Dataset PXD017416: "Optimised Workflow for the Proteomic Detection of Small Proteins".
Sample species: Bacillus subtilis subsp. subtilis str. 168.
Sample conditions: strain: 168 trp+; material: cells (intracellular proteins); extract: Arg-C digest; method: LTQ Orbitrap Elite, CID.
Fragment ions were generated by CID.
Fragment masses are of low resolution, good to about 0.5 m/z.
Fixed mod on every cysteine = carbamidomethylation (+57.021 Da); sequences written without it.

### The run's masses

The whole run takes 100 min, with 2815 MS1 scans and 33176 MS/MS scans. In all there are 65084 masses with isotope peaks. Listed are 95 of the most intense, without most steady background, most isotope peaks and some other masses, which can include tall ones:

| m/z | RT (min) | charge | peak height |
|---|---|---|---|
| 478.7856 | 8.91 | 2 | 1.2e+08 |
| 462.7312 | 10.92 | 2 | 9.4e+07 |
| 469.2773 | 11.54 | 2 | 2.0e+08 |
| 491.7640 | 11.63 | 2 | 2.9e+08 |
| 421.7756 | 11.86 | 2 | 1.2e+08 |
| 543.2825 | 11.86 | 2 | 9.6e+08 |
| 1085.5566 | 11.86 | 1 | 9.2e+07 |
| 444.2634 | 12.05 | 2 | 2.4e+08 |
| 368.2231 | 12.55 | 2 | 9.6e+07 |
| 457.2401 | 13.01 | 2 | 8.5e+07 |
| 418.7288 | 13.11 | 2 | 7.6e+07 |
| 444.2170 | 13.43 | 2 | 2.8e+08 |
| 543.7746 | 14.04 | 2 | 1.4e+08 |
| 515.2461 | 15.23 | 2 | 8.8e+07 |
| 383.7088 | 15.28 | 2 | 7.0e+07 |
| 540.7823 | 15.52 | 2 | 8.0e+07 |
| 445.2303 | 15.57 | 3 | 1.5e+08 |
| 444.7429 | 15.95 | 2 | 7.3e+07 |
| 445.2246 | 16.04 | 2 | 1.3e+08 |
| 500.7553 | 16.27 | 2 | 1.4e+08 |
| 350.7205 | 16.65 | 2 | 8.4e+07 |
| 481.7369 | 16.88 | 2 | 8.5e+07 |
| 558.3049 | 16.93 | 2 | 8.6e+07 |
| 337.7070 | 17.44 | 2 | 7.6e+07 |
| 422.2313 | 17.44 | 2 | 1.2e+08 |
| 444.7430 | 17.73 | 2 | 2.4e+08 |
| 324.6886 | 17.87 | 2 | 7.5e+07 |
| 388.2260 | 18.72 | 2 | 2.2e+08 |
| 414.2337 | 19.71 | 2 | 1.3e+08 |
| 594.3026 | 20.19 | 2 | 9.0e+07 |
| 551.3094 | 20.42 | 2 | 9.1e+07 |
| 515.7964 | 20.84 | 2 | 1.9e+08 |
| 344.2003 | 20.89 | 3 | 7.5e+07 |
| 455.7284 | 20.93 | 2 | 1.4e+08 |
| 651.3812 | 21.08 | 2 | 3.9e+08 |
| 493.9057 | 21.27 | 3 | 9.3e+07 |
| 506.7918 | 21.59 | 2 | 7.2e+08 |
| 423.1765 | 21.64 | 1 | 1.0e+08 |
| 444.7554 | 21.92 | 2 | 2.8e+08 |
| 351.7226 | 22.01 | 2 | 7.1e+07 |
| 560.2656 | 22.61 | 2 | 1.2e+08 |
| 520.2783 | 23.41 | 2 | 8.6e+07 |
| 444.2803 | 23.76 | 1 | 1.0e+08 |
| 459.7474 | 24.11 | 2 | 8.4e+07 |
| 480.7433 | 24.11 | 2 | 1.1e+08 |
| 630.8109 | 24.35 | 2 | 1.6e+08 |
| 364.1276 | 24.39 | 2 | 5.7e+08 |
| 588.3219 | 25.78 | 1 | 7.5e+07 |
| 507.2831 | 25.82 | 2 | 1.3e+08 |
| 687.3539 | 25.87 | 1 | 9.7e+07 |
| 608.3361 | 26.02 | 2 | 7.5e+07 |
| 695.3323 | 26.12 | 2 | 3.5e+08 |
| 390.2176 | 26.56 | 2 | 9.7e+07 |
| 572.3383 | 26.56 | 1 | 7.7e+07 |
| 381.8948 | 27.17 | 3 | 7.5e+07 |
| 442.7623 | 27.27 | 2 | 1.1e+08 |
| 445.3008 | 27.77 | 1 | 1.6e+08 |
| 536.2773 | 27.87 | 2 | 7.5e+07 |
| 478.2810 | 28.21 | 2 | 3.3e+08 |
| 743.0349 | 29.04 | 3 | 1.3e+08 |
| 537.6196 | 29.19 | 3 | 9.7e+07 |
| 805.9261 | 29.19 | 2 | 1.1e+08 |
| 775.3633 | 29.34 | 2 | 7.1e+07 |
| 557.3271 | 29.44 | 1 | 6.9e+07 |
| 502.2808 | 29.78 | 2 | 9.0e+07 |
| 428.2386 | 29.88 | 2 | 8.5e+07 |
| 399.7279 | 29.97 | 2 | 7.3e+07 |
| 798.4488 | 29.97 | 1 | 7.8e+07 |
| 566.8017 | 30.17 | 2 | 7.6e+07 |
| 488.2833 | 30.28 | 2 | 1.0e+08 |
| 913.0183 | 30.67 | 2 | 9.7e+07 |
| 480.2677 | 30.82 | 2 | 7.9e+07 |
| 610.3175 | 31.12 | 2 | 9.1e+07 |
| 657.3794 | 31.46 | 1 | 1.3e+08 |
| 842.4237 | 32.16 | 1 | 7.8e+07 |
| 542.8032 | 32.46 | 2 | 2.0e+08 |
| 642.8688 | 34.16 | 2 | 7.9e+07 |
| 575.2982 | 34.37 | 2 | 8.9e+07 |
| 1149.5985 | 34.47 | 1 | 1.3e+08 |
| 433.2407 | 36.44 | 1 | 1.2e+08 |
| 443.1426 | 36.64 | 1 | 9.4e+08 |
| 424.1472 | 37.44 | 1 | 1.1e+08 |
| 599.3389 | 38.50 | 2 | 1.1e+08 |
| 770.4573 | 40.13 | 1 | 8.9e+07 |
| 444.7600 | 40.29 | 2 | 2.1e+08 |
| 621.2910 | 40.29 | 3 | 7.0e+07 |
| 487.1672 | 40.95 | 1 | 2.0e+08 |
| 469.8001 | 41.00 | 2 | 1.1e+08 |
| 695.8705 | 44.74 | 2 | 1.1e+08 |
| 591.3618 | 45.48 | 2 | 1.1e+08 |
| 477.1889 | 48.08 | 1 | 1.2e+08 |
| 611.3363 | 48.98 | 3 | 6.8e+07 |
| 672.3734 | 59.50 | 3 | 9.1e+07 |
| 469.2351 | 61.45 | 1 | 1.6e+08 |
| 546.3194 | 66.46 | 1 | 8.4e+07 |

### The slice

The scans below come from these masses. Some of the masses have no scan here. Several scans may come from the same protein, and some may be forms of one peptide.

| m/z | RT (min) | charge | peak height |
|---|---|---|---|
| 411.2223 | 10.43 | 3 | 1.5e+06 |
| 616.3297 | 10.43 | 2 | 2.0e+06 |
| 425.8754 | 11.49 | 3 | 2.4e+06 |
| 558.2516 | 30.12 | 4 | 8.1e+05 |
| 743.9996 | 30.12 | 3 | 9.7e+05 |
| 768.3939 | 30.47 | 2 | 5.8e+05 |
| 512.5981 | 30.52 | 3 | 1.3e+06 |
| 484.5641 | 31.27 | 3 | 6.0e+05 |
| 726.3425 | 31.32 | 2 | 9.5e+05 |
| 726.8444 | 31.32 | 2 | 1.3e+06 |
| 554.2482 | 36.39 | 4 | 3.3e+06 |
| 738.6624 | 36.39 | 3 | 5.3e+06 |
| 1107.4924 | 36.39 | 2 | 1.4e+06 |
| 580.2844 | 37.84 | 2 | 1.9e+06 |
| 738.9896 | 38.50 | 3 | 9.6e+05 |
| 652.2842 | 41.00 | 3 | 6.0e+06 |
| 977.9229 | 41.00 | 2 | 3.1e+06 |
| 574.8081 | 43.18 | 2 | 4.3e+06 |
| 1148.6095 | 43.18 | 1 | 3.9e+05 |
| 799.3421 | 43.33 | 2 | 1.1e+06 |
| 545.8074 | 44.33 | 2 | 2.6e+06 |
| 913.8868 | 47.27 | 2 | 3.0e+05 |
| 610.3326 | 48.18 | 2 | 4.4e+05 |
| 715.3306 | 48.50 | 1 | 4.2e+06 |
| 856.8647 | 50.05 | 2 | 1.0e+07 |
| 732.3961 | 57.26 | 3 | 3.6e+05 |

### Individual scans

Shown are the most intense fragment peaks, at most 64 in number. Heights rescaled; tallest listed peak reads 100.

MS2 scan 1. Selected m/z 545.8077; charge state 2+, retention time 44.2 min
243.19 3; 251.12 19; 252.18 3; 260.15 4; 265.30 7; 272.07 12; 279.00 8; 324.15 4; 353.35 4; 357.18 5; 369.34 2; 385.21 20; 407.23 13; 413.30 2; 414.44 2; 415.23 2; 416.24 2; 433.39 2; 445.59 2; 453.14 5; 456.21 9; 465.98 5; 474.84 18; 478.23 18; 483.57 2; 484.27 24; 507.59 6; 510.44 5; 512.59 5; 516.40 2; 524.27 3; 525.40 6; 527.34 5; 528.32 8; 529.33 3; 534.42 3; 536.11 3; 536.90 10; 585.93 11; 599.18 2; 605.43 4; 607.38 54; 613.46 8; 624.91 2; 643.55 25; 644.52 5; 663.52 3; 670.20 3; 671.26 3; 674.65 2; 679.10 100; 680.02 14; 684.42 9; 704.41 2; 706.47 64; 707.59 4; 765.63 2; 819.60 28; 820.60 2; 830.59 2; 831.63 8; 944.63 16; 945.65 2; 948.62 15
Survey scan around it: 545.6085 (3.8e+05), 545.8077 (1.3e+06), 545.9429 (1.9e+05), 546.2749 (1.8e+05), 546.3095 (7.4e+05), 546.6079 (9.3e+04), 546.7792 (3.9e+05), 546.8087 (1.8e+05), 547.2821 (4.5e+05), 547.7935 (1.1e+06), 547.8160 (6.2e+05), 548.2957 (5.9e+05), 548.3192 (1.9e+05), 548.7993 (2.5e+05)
Ions assigned: 260.15 = y2, 407.23 = y3, 478.23 = y4, 607.38 = y5, 706.47 = y6, 819.60 = y7, 948.62 = y8, 474.84 = y8^2+, 272.07 = b3, 385.21 = b4, 484.27 = b5, 613.46 = b6, 684.42 = b7, 831.63 = b8, 944.63 = b9, 243.19 = y2-NH3, 357.18 = a4, 536.90 = p-H2O^2+, 707.59 = y6 iso1, 820.60 = y7 iso1, 945.65 = b9 iso1
Best match: AAELVEAFIK
Match confidence: near certain
Protein: Uncharacterized lipoprotein YcdA (ycdA, O34538)

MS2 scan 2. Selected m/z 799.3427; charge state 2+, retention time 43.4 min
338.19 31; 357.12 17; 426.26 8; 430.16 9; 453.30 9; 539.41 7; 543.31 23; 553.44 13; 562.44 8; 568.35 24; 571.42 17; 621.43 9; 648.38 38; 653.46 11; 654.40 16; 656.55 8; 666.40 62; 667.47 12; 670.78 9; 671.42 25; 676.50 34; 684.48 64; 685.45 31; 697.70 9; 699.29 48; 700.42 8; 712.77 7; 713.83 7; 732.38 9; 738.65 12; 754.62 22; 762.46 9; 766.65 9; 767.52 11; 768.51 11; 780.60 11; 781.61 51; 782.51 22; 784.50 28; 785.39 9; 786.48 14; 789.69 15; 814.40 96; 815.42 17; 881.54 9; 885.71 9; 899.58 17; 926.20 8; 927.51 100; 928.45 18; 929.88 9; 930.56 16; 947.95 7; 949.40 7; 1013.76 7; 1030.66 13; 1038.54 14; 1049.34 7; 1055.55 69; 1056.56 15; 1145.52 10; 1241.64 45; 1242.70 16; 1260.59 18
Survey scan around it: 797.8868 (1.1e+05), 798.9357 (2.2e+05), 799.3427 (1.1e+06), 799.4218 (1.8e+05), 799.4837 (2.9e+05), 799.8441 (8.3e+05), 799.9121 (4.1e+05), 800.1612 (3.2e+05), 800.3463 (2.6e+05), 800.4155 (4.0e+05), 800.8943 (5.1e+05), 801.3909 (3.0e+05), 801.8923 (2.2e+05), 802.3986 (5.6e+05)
Ions assigned: 338.19 = y2, 453.30 = y3, 568.35 = y4, 699.29 = y5, 814.40 = y6, 927.51 = y7, 1055.55 = y8, 1241.64 = y9, 621.43 = y9^2+, 357.12 = b3, 543.31 = b4, 671.42 = b5, 784.50 = b6, 899.58 = b7, 1030.66 = b8, 1145.52 = b9, 1260.59 = b10, 1038.54 = y8-NH3, 653.46 = b5-H2O, 654.40 = b5-NH3, 767.52 = b6-NH3, 881.54 = b7-H2O, 700.42 = y5 iso1, 785.39 = b6 iso1, 815.42 = y6 iso1, 928.45 = y7 iso1, 1056.56 = y8 iso1, 1242.70 = y9 iso1
Best match: IDQWQLDMDDYR
Match confidence: near certain
Protein: Uncharacterized lipoprotein YcdA (ycdA, O34538)

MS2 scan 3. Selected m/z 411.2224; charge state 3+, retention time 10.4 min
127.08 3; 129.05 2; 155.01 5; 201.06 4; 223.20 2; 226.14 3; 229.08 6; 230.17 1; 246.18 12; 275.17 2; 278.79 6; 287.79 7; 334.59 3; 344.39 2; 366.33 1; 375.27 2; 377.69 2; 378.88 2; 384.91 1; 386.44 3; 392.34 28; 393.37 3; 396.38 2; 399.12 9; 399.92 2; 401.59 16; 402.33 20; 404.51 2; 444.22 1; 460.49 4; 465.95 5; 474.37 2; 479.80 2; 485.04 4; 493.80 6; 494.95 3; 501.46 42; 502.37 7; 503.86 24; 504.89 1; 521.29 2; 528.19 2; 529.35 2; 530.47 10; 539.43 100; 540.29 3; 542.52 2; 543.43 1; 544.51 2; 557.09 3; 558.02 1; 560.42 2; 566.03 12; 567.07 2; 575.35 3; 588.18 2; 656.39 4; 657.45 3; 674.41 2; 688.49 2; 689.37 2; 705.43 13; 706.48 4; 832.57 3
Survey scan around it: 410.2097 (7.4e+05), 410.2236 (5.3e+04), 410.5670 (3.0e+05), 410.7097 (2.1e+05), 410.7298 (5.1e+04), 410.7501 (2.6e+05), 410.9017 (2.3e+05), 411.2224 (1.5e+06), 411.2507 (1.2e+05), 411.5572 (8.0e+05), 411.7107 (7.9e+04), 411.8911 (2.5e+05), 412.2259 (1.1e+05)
Ions assigned: 246.18 = y2, 474.37 = y4, 575.35 = y5, 832.57 = y7, 460.49 = y8^2+, 503.86 = y9^2+, 539.43 = y10^2+, 392.34 = y11^3+, 155.01 = b2, 226.14 = b3, 493.80 = b10^2+, 129.05 = y1-H2O, 530.47 = y10-H2O^2+, 127.08 = a2
Best match: GPASSEKTVEVK
Match confidence: near certain
Protein: Uncharacterized lipoprotein YcdA (ycdA, O34538)

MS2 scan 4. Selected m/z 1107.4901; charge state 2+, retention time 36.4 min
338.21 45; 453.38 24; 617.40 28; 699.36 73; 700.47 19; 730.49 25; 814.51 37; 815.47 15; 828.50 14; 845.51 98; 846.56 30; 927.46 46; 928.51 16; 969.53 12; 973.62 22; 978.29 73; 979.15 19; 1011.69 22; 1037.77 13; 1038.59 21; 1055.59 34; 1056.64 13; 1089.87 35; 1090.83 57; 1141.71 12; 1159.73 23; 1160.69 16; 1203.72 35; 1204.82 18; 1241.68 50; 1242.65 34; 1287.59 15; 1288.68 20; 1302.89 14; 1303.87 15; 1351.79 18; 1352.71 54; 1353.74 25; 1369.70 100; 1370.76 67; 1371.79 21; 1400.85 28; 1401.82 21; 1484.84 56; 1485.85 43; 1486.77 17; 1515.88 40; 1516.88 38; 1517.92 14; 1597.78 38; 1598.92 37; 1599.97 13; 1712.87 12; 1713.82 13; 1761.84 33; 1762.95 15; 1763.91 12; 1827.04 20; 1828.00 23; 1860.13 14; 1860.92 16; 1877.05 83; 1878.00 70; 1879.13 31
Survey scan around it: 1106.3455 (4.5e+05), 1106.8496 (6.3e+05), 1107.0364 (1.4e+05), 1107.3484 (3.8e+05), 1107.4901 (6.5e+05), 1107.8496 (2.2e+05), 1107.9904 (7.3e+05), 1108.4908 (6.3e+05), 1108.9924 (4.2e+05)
Relative to scan 2, this peptide measures about 616.29 Da heavier. The peaks in common include scan 2's y2, y3, y5, y6, y7, y8 and y9. Moved by the same mass: that scan's b3 to 973.62 (b8 here), b4 to 1159.73 (b9 here), b5 to 1287.59 (b10 here), b6 to 1400.85 (b11 here), b7 to 1515.88 (b12 here).
Ions assigned: 338.21 = y2, 453.38 = y3, 699.36 = y5, 814.51 = y6, 927.46 = y7, 1055.59 = y8, 1241.68 = y9, 1369.70 = y10, 1484.84 = y11, 1597.78 = y12, 1712.87 = y13, 1827.04 = y14, 978.29 = y15^2+, 617.40 = b5, 730.49 = b6, 845.51 = b7, 973.62 = b8, 1159.73 = b9, 1287.59 = b10, 1400.85 = b11, 1515.88 = b12, 1761.84 = b14, 1877.05 = b15, 1038.59 = y8-NH3, 1352.71 = y10-NH3, 828.50 = b7-NH3, 1141.71 = b9-H2O, 700.47 = y5 iso1, 815.47 = y6 iso1, 846.56 = b7 iso1, 928.51 = y7 iso1, 1056.64 = y8 iso1, 1160.69 = b9 iso1, 1242.65 = y9 iso1, 1353.74 = y10-NH3 iso1, 1370.76 = y10 iso1, 1401.82 = b11 iso1, 1485.85 = y11 iso1, 1516.88 = b12 iso1, 1598.92 = y12 iso1, 1713.82 = y13 iso1, 1762.95 = b14 iso1, 1828.00 = y14 iso1, 1878.00 = b15 iso1
Best match: MKKNDIDQWQLDMDDYR
Match confidence: near certain
Protein: Uncharacterized lipoprotein YcdA (ycdA, O34538)

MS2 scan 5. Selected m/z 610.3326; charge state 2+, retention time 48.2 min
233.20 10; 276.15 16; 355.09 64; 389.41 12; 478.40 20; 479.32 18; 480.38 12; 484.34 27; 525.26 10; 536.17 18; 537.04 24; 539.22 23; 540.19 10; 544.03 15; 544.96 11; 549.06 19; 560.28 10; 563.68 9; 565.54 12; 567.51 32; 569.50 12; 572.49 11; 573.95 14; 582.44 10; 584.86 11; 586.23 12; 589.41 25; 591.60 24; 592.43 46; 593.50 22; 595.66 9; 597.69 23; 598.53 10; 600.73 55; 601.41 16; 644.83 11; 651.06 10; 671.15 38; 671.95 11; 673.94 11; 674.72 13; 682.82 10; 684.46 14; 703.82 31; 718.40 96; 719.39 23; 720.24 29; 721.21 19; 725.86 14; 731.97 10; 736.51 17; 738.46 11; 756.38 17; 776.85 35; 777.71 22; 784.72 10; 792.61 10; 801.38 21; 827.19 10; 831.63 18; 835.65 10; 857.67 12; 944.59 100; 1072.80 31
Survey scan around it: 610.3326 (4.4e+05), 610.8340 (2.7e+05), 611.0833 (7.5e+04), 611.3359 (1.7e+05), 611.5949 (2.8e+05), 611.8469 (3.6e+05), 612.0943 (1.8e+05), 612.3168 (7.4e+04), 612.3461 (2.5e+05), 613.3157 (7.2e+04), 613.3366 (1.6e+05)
Against scan 1, the neutral mass is about 129.05 Da heavier. Shared peaks include scan 1's b5, b7, b8 and b9. Shifted by that mass: that scan's y2 to 389.41 (y3 here), y3 to 536.17 (y4 here), y5 to 736.51 (y6 here), y6 to 835.65 (y7 here).
Ions assigned: 276.15 = y2, 389.41 = y3, 536.17 = y4, 736.51 = y6, 835.65 = y7, 484.34 = b5, 684.46 = b7, 831.63 = b8, 944.59 = b9, 1072.80 = b10, 589.41 = y5-H2O, 601.41 = p-H2O^2+
Best match: AAELVEAFIKE
Match confidence: near certain
Protein: Uncharacterized lipoprotein YcdA (ycdA, O34538)

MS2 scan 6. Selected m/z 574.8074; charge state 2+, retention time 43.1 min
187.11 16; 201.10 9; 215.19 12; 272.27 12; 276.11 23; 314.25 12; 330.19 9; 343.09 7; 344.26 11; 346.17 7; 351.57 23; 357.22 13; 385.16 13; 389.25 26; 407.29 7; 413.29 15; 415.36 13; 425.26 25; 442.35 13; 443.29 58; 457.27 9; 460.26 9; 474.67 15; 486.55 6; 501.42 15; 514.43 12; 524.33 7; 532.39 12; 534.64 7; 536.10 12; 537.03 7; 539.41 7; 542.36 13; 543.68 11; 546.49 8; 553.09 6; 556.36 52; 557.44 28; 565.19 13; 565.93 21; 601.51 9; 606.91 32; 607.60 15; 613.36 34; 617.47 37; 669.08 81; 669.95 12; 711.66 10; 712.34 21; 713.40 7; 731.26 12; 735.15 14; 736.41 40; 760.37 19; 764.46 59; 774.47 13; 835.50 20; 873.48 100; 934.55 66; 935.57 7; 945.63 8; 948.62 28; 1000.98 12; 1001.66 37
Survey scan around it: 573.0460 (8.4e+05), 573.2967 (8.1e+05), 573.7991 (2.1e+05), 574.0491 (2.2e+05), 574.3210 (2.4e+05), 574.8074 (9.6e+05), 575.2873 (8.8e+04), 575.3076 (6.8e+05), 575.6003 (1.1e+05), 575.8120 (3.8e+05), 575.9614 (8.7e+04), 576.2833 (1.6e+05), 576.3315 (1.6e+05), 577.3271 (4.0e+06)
Compared with scan 5, the neutral mass is about 71.05 Da lighter. Recurring here: that scan's y2, y3, y6 and y7. Shifted by that mass: that scan's b5 to 413.29 (b4 here), b7 to 613.36 (b6 here), b8 to 760.37 (b7 here), b9 to 873.48 (b8 here), b10 to 1001.66 (b9 here).
Ions assigned: 276.11 = y2, 389.25 = y3, 736.41 = y6, 835.50 = y7, 948.62 = y8, 539.41 = y9^2+, 201.10 = b2, 314.25 = b3, 413.29 = b4, 542.36 = b5, 613.36 = b6, 760.37 = b7, 873.48 = b8, 1001.66 = b9, 501.42 = b9^2+, 524.33 = b5-H2O, 565.93 = p-H2O^2+
Best match: AELVEAFIKE
Match confidence: near certain
Protein: Uncharacterized lipoprotein YcdA (ycdA, O34538)

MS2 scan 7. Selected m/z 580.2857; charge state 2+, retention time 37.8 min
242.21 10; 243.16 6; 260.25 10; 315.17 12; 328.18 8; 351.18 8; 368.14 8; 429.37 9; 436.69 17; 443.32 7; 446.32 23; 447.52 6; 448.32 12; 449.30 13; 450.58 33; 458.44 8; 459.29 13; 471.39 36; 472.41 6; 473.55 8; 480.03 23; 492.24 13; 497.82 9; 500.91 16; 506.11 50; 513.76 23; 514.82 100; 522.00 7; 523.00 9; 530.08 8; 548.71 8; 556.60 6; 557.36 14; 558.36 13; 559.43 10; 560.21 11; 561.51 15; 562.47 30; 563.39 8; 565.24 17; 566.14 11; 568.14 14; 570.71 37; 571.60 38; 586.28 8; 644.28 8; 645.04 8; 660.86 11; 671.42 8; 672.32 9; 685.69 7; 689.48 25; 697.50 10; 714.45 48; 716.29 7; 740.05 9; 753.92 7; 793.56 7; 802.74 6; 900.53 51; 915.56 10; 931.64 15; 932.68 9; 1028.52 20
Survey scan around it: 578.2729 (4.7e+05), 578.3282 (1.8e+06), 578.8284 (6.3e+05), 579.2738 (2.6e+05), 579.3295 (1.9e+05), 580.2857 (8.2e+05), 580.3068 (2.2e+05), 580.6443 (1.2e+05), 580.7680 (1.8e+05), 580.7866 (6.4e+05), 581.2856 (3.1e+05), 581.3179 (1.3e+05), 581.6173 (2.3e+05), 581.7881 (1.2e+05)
Ions assigned: 260.25 = y2, 446.32 = y3, 689.48 = y5, 471.39 = b4, 586.28 = b5, 714.45 = b6, 900.53 = b7, 1028.52 = b8, 514.82 = b8^2+, 242.21 = y2-H2O, 557.36 = y4-NH3, 671.42 = y5-H2O, 697.50 = b6-NH3, 443.32 = a4, 571.60 = p-H2O^2+, 447.52 = y3 iso1, 472.41 = b4 iso1
Best match: KNDIDQWQL
Match confidence: near certain
Protein: Uncharacterized lipoprotein YcdA (ycdA, O34538)

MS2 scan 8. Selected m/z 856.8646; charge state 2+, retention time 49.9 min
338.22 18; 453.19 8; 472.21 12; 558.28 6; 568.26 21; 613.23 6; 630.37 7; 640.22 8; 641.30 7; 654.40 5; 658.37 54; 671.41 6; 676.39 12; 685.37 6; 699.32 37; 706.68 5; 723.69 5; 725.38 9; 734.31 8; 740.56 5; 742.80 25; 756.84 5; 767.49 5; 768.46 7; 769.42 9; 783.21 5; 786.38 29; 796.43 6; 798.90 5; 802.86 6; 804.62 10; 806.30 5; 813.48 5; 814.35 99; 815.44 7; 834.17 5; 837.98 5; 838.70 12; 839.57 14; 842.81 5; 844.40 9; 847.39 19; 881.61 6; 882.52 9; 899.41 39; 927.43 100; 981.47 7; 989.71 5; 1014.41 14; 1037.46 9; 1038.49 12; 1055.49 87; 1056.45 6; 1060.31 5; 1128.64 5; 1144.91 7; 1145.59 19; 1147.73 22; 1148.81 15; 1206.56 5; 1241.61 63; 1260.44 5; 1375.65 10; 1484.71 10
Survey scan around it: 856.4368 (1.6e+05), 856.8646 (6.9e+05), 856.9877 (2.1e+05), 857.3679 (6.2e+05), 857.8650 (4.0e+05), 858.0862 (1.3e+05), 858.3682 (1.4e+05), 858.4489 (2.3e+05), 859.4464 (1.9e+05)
Relative to scan 2, the neutral mass is about 115.04 Da heavier. The peaks in common include that scan's y2, y3, y4, y5, y6, y7, y8 and y9. Moved by the same mass: scan 2's b3 to 472.21 (b4 here), b4 to 658.37 (b5 here), b5 to 786.38 (b6 here), b6 to 899.41 (b7 here), b7 to 1014.41 (b8 here).
Ions assigned: 338.22 = y2, 453.19 = y3, 568.26 = y4, 699.32 = y5, 814.35 = y6, 927.43 = y7, 1055.49 = y8, 1241.61 = y9, 685.37 = y10^2+, 1484.71 = y11, 742.80 = y11^2+, 472.21 = b4, 658.37 = b5, 786.38 = b6, 899.41 = b7, 1014.41 = b8, 1145.59 = b9, 1260.44 = b10, 1375.65 = b11, 796.43 = y6-H2O, 1037.46 = y8-H2O, 1038.49 = y8-NH3, 676.39 = y10-H2O^2+, 640.22 = b5-H2O, 768.46 = b6-H2O, 769.42 = b6-NH3, 882.52 = b7-NH3, 1128.64 = b9-NH3, 630.37 = a5, 815.44 = y6 iso1, 1056.45 = y8 iso1
Best match: DIDQWQLDMDDYR
Match confidence: near certain
Protein: Uncharacterized lipoprotein YcdA (ycdA, O34538)

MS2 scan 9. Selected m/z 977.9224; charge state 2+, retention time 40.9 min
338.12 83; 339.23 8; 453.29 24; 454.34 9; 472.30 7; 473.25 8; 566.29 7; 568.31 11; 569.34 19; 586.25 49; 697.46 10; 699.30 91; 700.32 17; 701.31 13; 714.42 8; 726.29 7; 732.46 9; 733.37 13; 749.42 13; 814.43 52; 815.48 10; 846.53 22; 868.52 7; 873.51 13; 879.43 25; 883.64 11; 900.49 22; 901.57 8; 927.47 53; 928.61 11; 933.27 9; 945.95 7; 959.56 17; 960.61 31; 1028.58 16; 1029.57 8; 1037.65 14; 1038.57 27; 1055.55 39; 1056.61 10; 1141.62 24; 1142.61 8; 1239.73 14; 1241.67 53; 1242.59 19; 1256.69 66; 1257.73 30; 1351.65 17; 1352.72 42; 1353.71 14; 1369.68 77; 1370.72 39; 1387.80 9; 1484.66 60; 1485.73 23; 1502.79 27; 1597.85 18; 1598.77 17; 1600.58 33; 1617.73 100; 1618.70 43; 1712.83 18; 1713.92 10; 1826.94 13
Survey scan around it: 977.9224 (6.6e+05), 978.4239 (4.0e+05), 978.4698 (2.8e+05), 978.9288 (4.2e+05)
Relative to scan 8, the neutral mass is about 242.12 Da heavier. Shared peaks include that scan's y2, y5, y6, y7, y8, y9 and y11. Shifted by that mass: that scan's b4 to 714.42 (b6 here), b5 to 900.49 (b7 here), b6 to 1028.58 (b8 here), b7 to 1141.62 (b9 here), b8 to 1256.69 (b10 here).
Ions assigned: 338.12 = y2, 699.30 = y5, 814.43 = y6, 927.47 = y7, 1055.55 = y8, 1241.67 = y9, 1369.68 = y10, 1484.66 = y11, 1597.85 = y12, 1712.83 = y13, 1826.94 = y14, 586.25 = b5, 714.42 = b6, 900.49 = b7, 1028.58 = b8, 1141.62 = b9, 1256.69 = b10, 1387.80 = b11, 1502.79 = b12, 1617.73 = b13, 1038.57 = y8-NH3, 1351.65 = y10-H2O, 569.34 = b5-NH3, 697.46 = b6-NH3, 1239.73 = b10-NH3, 453.29 = y3 or b4-H2O, 568.31 = y4 or b5-H2O, 700.32 = y5 iso1, 815.48 = y6 iso1, 901.57 = b7 iso1, 928.61 = y7 iso1, 1029.57 = b8 iso1, 1056.61 = y8 iso1, 1142.61 = b9 iso1, 1242.59 = y9 iso1, 1257.73 = b10 iso1, 1370.72 = y10 iso1, 1598.77 = y12 iso1, 1618.70 = b13 iso1, 1713.92 = y13 iso1
Best match: KNDIDQWQLDMDDYR
Match confidence: very likely
Protein: Uncharacterized lipoprotein YcdA (ycdA, O34538)

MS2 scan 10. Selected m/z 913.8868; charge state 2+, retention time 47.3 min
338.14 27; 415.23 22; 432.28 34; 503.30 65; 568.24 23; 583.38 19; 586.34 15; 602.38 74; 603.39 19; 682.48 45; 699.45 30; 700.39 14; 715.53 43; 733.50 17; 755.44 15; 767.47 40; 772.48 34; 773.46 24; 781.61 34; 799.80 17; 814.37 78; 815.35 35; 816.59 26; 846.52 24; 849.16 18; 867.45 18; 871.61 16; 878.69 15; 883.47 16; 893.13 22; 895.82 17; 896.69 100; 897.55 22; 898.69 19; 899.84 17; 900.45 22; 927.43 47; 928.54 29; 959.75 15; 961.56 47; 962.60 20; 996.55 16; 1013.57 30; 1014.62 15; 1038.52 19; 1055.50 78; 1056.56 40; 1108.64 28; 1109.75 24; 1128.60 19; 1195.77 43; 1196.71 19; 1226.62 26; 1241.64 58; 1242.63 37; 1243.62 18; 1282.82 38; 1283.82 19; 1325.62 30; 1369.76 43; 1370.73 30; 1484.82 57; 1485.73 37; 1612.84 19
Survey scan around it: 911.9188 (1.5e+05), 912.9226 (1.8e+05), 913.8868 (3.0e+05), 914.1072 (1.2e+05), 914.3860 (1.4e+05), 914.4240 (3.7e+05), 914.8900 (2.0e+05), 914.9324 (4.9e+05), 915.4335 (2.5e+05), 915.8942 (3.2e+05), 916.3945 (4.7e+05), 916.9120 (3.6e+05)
Against scan 8, the neutral mass is about 114.04 Da heavier. Recurring here: scan 8's y2, y5, y6, y7, y8, y9 and y11. Shifted by that mass: scan 8's b4 to 586.34 (b5 here), b5 to 772.48 (b6 here), b6 to 900.45 (b7 here), b7 to 1013.57 (b8 here), b8 to 1128.60 (b9 here).
Ions assigned: 338.14 = y2, 699.45 = y5, 814.37 = y6, 927.43 = y7, 1055.50 = y8, 1241.64 = y9, 1369.76 = y10, 1484.82 = y11, 799.80 = y12^2+, 586.34 = b5, 772.48 = b6, 900.45 = b7, 1013.57 = b8, 1128.60 = b9, 1038.52 = y8-NH3, 755.44 = b6-NH3, 883.47 = b7-NH3, 996.55 = b8-NH3, 568.24 = y4 or b5-H2O, 700.39 = y5 iso1, 815.35 = y6 iso1, 928.54 = y7 iso1, 1014.62 = b8 iso1, 1056.56 = y8 iso1, 1242.63 = y9 iso1, 1370.73 = y10 iso1, 1485.73 = y11 iso1
Best match: NDIDQWQLDMDDYR
Match confidence: near certain
Protein: Uncharacterized lipoprotein YcdA (ycdA, O34538)

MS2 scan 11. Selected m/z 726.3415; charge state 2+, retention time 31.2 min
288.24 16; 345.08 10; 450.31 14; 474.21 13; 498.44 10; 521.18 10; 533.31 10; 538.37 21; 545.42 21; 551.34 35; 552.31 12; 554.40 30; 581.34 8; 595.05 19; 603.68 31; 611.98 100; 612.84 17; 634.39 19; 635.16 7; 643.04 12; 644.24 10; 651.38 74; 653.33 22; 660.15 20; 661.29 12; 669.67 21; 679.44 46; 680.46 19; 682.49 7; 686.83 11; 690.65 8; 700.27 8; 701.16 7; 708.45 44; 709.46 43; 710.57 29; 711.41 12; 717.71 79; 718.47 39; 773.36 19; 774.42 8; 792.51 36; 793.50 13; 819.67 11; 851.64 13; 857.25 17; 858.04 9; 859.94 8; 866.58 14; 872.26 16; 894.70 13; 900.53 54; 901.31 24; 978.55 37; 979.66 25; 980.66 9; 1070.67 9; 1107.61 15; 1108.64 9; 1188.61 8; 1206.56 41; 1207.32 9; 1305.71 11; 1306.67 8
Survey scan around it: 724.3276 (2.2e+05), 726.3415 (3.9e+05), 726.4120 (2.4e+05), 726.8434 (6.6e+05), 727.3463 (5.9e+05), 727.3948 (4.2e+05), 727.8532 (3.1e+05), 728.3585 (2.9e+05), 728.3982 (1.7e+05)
Ions assigned: 450.31 = y4, 551.34 = y5, 679.44 = y6, 792.51 = y7, 978.55 = y8, 1107.61 = y9, 554.40 = y9^2+, 611.98 = y10^2+, 345.08 = b3, 474.21 = b4, 660.15 = b5, 773.36 = b6, 1305.71 = b11, 653.33 = b11^2+, 533.31 = y5-H2O, 717.71 = p-H2O^2+, 552.31 = y5 iso1, 680.46 = y6 iso1, 793.50 = y7 iso1, 979.66 = y8 iso1, 1108.64 = y9 iso1, 1306.67 = b11 iso1
Best match: NDDEWLKTTMAK
Match confidence: near certain
Protein: Succinate dehydrogenase flavoprotein subunit (sdhA, P08065)

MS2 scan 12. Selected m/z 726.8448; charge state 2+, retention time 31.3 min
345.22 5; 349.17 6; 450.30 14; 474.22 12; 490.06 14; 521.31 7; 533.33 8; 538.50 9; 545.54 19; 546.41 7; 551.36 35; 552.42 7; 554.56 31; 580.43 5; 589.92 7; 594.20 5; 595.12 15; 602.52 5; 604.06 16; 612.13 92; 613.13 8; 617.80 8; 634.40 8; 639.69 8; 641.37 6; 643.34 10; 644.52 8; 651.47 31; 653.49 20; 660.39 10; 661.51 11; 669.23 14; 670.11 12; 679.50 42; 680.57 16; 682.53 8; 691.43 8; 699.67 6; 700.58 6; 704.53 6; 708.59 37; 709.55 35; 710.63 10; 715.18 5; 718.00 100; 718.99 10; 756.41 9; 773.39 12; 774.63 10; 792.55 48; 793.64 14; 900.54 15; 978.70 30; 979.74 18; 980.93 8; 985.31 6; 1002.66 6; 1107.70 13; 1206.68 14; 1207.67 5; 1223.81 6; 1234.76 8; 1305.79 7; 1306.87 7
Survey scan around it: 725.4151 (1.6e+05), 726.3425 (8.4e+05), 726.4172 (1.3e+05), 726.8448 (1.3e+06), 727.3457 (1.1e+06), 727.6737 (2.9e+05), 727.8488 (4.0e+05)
Ions assigned: 349.17 = y3, 450.30 = y4, 551.36 = y5, 679.50 = y6, 792.55 = y7, 978.70 = y8, 490.06 = y8^2+, 1107.70 = y9, 554.56 = y9^2+, 612.13 = y10^2+, 345.22 = b3, 474.22 = b4, 660.39 = b5, 773.39 = b6, 1002.66 = b8, 1234.76 = b10, 1305.79 = b11, 653.49 = b11^2+, 533.33 = y5-H2O, 545.54 = y9-H2O^2+, 643.34 = b5-NH3, 756.41 = b6-NH3, 552.42 = y5 iso1, 680.57 = y6 iso1, 793.64 = y7 iso1, 979.74 = y8 iso1, 1306.87 = b11 iso1
Best match: NDDEWLKTTMAK isolated at M+1
Match confidence: near certain
Protein: Succinate dehydrogenase flavoprotein subunit (sdhA, P08065)

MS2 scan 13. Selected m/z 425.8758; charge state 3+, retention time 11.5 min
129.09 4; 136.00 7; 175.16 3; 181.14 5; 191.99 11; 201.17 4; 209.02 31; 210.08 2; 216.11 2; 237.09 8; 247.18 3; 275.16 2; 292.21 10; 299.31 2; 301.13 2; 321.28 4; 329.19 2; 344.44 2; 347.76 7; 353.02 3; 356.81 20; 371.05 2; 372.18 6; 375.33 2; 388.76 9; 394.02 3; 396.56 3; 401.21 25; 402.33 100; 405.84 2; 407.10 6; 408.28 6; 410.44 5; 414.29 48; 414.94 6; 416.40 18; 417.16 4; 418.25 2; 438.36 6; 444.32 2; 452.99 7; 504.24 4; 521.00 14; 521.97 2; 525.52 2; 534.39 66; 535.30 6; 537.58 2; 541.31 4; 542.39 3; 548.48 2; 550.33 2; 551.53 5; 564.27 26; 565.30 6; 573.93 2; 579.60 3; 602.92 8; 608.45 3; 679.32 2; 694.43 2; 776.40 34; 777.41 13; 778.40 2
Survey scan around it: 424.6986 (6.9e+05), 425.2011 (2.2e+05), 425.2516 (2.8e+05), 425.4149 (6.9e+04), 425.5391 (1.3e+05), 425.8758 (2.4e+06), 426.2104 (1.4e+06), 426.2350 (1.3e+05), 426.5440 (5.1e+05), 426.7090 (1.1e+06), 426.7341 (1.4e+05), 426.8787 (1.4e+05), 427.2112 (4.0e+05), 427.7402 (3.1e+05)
Ions assigned: 175.16 = y1, 401.21 = y3, 564.27 = y4, 679.32 = y5, 776.40 = y6, 388.76 = y6^2+, 534.39 = y8^2+, 602.92 = y9^2+, 402.33 = y9^3+, 209.02 = b2, 372.18 = b3, 181.14 = a2, 356.81 = b6^2+ or y8^3+, 136.00 = Y immonium, 565.30 = y4 iso1, 777.41 = y6 iso1
Best match: AHYKPDYPER
Match confidence: near certain
Protein: Succinate dehydrogenase flavoprotein subunit (sdhA, P08065)

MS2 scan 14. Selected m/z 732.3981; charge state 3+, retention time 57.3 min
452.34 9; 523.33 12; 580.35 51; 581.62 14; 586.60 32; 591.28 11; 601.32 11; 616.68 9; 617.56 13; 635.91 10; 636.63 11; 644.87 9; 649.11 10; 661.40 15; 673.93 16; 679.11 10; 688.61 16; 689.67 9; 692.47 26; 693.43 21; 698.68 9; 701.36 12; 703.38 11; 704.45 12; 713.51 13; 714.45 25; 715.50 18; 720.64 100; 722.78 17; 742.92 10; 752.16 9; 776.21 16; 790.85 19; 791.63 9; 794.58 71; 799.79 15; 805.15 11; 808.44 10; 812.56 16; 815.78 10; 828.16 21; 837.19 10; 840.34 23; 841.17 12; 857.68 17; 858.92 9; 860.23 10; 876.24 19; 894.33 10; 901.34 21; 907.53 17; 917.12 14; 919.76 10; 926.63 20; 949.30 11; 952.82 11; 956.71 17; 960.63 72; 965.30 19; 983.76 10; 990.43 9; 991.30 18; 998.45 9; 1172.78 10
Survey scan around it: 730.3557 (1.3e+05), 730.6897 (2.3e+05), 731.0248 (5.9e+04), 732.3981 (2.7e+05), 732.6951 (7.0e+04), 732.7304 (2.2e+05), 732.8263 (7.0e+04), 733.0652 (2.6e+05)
Ions assigned: 452.34 = y3, 523.33 = y4, 580.35 = y5, 907.53 = y8, 617.56 = y11^2+, 673.93 = y12^2+, 860.23 = y15^2+, 917.12 = y16^2+, 960.63 = y17^2+, 644.87 = b11^2+, 701.36 = b12^2+, 752.16 = b13^2+, 808.44 = b14^2+, 837.19 = b15^2+, 591.28 = b5-NH3, 703.38 = b6-H2O, 586.60 = b10-H2O^2+, 794.58 = y7 or y14^2+
Best match: QFSNMLQLARVITLGAYNR
Match confidence: near certain
Protein: Succinate dehydrogenase flavoprotein subunit (sdhA, P08065)

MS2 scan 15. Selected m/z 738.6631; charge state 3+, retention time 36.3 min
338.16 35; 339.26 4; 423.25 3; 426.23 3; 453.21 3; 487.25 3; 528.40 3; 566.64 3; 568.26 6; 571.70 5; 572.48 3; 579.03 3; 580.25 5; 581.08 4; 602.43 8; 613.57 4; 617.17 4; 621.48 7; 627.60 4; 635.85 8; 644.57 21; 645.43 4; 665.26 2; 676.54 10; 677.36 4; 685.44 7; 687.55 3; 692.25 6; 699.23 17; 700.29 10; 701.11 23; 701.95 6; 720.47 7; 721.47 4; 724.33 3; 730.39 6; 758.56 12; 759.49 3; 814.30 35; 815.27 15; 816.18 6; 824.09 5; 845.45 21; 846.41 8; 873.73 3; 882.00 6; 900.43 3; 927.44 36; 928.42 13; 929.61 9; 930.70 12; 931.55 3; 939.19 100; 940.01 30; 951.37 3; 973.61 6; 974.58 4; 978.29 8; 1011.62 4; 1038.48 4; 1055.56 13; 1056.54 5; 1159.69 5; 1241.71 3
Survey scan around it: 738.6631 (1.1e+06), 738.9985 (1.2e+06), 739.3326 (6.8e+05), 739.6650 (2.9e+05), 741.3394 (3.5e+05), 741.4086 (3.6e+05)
The same neutral mass as scan 4, at another charge and at about the same time. Recurring here: scan 4's b9, y2, y3, y5, y6, y7, y8 and y15^2+.
Ions assigned: 338.16 = y2, 453.21 = y3, 568.26 = y4, 699.23 = y5, 814.30 = y6, 927.44 = y7, 1055.56 = y8, 528.40 = y8^2+, 621.48 = y9^2+, 685.44 = y10^2+, 978.29 = y15^2+, 730.39 = b6, 845.45 = b7, 423.25 = b7^2+, 973.61 = b8, 487.25 = b8^2+, 1159.69 = b9, 580.25 = b9^2+, 644.57 = b10^2+, 701.11 = b11^2+, 758.56 = b12^2+, 824.09 = b13^2+, 939.19 = b15^2+, 1038.48 = y8-NH3, 676.54 = y10-H2O^2+, 700.29 = y5 iso1, 815.27 = y6 iso1, 846.41 = b7 iso1, 928.42 = y7 iso1, 974.58 = b8 iso1, 1056.54 = y8 iso1
Best match: MKKNDIDQWQLDMDDYR
Match confidence: near certain
Protein: Uncharacterized lipoprotein YcdA (ycdA, O34538)

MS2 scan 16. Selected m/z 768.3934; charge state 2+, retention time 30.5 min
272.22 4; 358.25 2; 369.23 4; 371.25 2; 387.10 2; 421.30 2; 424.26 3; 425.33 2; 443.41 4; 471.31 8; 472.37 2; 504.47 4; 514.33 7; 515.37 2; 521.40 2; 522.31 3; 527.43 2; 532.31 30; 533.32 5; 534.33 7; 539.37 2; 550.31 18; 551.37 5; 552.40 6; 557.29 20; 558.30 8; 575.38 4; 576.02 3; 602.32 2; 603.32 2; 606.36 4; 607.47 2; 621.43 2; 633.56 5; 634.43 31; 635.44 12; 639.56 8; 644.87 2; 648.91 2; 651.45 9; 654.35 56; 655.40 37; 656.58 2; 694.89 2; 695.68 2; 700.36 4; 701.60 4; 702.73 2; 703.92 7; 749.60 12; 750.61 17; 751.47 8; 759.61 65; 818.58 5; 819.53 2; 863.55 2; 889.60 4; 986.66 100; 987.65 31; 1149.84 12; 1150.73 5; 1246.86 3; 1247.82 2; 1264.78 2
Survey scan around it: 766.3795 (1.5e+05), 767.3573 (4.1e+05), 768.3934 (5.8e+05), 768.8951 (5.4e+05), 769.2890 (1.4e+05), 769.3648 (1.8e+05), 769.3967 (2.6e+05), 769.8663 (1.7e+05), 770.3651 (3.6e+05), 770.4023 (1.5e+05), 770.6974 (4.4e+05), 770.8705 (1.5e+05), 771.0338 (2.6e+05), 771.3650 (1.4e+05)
Ions assigned: 272.22 = y2, 371.25 = y3, 818.58 = y7, 889.60 = y8, 986.66 = y9, 1149.84 = y10, 575.38 = y10^2+, 639.56 = y11^2+, 550.31 = b4, 1264.78 = b11, 369.23 = b3-H2O, 532.31 = b4-H2O, 700.36 = b6-H2O, 863.55 = b7-H2O, 522.31 = a4, 759.61 = p-H2O^2+, 551.37 = b4 iso1, 819.53 = y7 iso1, 987.65 = y9 iso1, 1150.73 = y10 iso1
Best match: EEKYPAYGNLVPR
Match confidence: near certain
Protein: Succinate dehydrogenase flavoprotein subunit (sdhA, P08065)

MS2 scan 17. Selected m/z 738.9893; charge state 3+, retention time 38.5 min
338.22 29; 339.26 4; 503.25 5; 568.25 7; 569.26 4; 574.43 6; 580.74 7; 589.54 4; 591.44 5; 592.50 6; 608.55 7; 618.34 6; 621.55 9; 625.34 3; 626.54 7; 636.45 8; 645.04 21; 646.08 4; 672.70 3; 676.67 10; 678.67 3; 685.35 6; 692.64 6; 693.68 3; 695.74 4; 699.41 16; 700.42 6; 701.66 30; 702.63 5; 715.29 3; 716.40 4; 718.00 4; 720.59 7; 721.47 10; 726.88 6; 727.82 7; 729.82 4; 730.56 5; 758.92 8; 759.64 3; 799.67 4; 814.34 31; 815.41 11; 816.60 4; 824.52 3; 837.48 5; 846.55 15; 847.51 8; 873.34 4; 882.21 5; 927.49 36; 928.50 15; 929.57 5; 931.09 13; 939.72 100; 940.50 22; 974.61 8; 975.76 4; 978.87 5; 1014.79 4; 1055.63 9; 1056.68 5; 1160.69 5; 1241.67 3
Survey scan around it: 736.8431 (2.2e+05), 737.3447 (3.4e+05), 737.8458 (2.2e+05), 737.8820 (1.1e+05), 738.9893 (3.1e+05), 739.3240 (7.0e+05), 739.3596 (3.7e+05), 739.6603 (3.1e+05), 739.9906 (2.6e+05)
Compared with scan 15, the neutral mass is about 0.98 Da heavier. The peaks in common include scan 15's b13^2+, y2, y4, y5, y6, y7, y8 and y9^2+.
Ions assigned: 338.22 = y2, 568.25 = y4, 699.41 = y5, 814.34 = y6, 927.49 = y7, 1055.63 = y8, 1241.67 = y9, 621.55 = y9^2+, 799.67 = y12^2+, 503.25 = b4, 618.34 = b5, 846.55 = b7, 974.61 = b8, 1160.69 = b9, 645.04 = b10^2+, 701.66 = b11^2+, 758.92 = b12^2+, 824.52 = b13^2+, 882.21 = b14^2+, 939.72 = b15^2+, 676.67 = y10-H2O^2+, 700.42 = y5 iso1, 815.41 = y6 iso1, 847.51 = b7 iso1, 928.50 = y7 iso1, 975.76 = b8 iso1, 1056.68 = y8 iso1
Best match: MKKN[Deamidated]DIDQWQLDMDDYR
Match confidence: likely
Protein: Uncharacterized lipoprotein YcdA (ycdA, O34538), if the peptide is right

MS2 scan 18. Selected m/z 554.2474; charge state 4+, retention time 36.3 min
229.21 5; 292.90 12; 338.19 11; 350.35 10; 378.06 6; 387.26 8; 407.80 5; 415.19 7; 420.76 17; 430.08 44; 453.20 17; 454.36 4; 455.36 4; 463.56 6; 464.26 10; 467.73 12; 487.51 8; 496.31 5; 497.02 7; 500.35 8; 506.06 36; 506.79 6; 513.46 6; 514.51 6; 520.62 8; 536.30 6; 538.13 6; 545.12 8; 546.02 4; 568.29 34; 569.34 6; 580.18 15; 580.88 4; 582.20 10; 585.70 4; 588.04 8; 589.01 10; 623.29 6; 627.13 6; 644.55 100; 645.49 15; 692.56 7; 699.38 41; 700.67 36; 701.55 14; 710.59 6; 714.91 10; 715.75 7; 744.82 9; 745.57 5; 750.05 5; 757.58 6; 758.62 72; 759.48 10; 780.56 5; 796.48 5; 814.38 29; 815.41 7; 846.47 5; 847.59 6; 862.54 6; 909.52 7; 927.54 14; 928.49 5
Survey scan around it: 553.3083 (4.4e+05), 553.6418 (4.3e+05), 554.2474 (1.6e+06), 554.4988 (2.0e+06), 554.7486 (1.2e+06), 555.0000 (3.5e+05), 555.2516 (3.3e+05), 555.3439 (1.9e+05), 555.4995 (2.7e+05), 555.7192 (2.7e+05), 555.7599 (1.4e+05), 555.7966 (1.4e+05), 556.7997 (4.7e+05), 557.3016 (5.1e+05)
The same neutral mass as scan 4, at another charge and at about the same time. Recurring here: scan 4's y2, y3, y5, y6 and y7.
Ions assigned: 338.19 = y2, 453.20 = y3, 568.29 = y4, 699.38 = y5, 350.35 = y5^2+, 814.38 = y6, 927.54 = y7, 464.26 = y7^2+, 487.51 = b8^2+, 580.18 = b9^2+, 644.55 = b10^2+, 430.08 = b10^3+, 700.67 = b11^2+, 467.73 = b11^3+, 758.62 = b12^2+, 506.06 = b12^3+, 909.52 = y7-H2O, 454.36 = y3 iso1, 569.34 = y4 iso1, 815.41 = y6 iso1, 928.49 = y7 iso1
Best match: MKKNDIDQWQLDMDDYR
Match confidence: very likely
Protein: Uncharacterized lipoprotein YcdA (ycdA, O34538)

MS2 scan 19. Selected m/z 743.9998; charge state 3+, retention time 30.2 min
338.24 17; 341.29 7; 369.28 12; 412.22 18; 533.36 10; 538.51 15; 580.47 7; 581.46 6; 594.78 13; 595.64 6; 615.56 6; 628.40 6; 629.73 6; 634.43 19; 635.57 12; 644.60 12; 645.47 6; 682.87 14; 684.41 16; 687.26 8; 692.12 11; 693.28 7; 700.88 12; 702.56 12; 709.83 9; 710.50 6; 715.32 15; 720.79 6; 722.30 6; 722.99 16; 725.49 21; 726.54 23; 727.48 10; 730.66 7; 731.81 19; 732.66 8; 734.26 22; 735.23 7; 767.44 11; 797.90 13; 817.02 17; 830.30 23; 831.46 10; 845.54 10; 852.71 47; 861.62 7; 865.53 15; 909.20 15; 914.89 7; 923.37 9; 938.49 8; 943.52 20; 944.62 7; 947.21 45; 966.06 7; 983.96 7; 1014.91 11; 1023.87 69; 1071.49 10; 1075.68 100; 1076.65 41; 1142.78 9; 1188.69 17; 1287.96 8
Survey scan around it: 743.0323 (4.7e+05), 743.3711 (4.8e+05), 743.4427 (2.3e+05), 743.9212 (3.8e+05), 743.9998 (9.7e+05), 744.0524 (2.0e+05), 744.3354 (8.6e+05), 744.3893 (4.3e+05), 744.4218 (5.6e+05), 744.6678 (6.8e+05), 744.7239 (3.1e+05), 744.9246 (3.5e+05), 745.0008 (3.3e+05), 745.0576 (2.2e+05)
Against scan 15, the neutral mass is about 16.01 Da heavier. Shared peaks include scan 15's b6, b7, b9^2+, b10^2+, b11^2+ and y2. Moved by the same mass, divided by the ion's charge: that scan's b15^2+ to 947.21, y5 to 715.32, y6 to 830.30, y7 to 943.52, y8 to 1071.49.
Ions assigned: 338.24 = y2, 715.32 = y5, 830.30 = y6, 943.52 = y7, 1071.49 = y8, 730.66 = b6, 845.54 = b7, 580.47 = b9^2+, 644.60 = b10^2+, 700.88 = b11^2+, 947.21 = b15^2+, 692.12 = b11-H2O^2+, 831.46 = y6 iso1, 944.62 = y7 iso1
Best match: MKKNDIDQWQLDM[Oxidation]DDYR
Match confidence: near certain
Protein: Uncharacterized lipoprotein YcdA (ycdA, O34538)

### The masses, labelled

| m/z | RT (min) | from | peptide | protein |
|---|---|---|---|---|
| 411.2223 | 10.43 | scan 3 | GPASSEKTVEVK | ycdA |
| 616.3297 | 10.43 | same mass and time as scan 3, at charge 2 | GPASSEKTVEVK | ycdA |
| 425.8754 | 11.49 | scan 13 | AHYKPDYPER | sdhA |
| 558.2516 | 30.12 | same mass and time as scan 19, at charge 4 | MKKNDIDQWQLDM[Oxidation]DDYR | ycdA |
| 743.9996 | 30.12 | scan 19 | MKKNDIDQWQLDM[Oxidation]DDYR | ycdA |
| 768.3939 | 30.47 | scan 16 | EEKYPAYGNLVPR | sdhA |
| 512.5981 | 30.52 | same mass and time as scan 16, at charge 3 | EEKYPAYGNLVPR | sdhA |
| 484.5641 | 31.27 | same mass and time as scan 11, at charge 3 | NDDEWLKTTMAK | sdhA |
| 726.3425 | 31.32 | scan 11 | NDDEWLKTTMAK | sdhA |
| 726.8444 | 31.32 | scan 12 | NDDEWLKTTMAK isolated at M+1 | sdhA |
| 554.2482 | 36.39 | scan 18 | MKKNDIDQWQLDMDDYR | ycdA |
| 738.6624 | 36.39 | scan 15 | MKKNDIDQWQLDMDDYR | ycdA |
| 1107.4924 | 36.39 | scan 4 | MKKNDIDQWQLDMDDYR | ycdA |
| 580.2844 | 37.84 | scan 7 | KNDIDQWQL | ycdA |
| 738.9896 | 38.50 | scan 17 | MKKN[Deamidated]DIDQWQLDMDDYR (uncertain) | ycdA, if the peptide is right |
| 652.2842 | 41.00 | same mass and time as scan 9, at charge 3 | KNDIDQWQLDMDDYR | ycdA |
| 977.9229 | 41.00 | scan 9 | KNDIDQWQLDMDDYR | ycdA |
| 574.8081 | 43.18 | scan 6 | AELVEAFIKE | ycdA |
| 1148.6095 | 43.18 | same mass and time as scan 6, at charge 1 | AELVEAFIKE | ycdA |
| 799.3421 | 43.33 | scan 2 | IDQWQLDMDDYR | ycdA |
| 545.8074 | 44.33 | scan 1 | AAELVEAFIK | ycdA |
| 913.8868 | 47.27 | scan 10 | NDIDQWQLDMDDYR | ycdA |
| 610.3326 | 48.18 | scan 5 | AAELVEAFIKE | ycdA |
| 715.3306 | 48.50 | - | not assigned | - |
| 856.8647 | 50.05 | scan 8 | DIDQWQLDMDDYR | ycdA |
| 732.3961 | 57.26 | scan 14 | QFSNMLQLARVITLGAYNR | sdhA |

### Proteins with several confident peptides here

- Scans 1, 2, 3, 4, 5, 6, 7, 8, 9, 10, 15, 18 and 19: 10 peptides of Uncharacterized lipoprotein YcdA (ycdA, O34538). These scans cover residues 315-354 of its 354 residues. Scan 17 may belong here too.
- Scans 11, 12, 13, 14 and 16: 4 peptides of Succinate dehydrogenase flavoprotein subunit (sdhA, P08065). These scans cover residues 273-285, 507-525 and 531-552 of its 586 residues.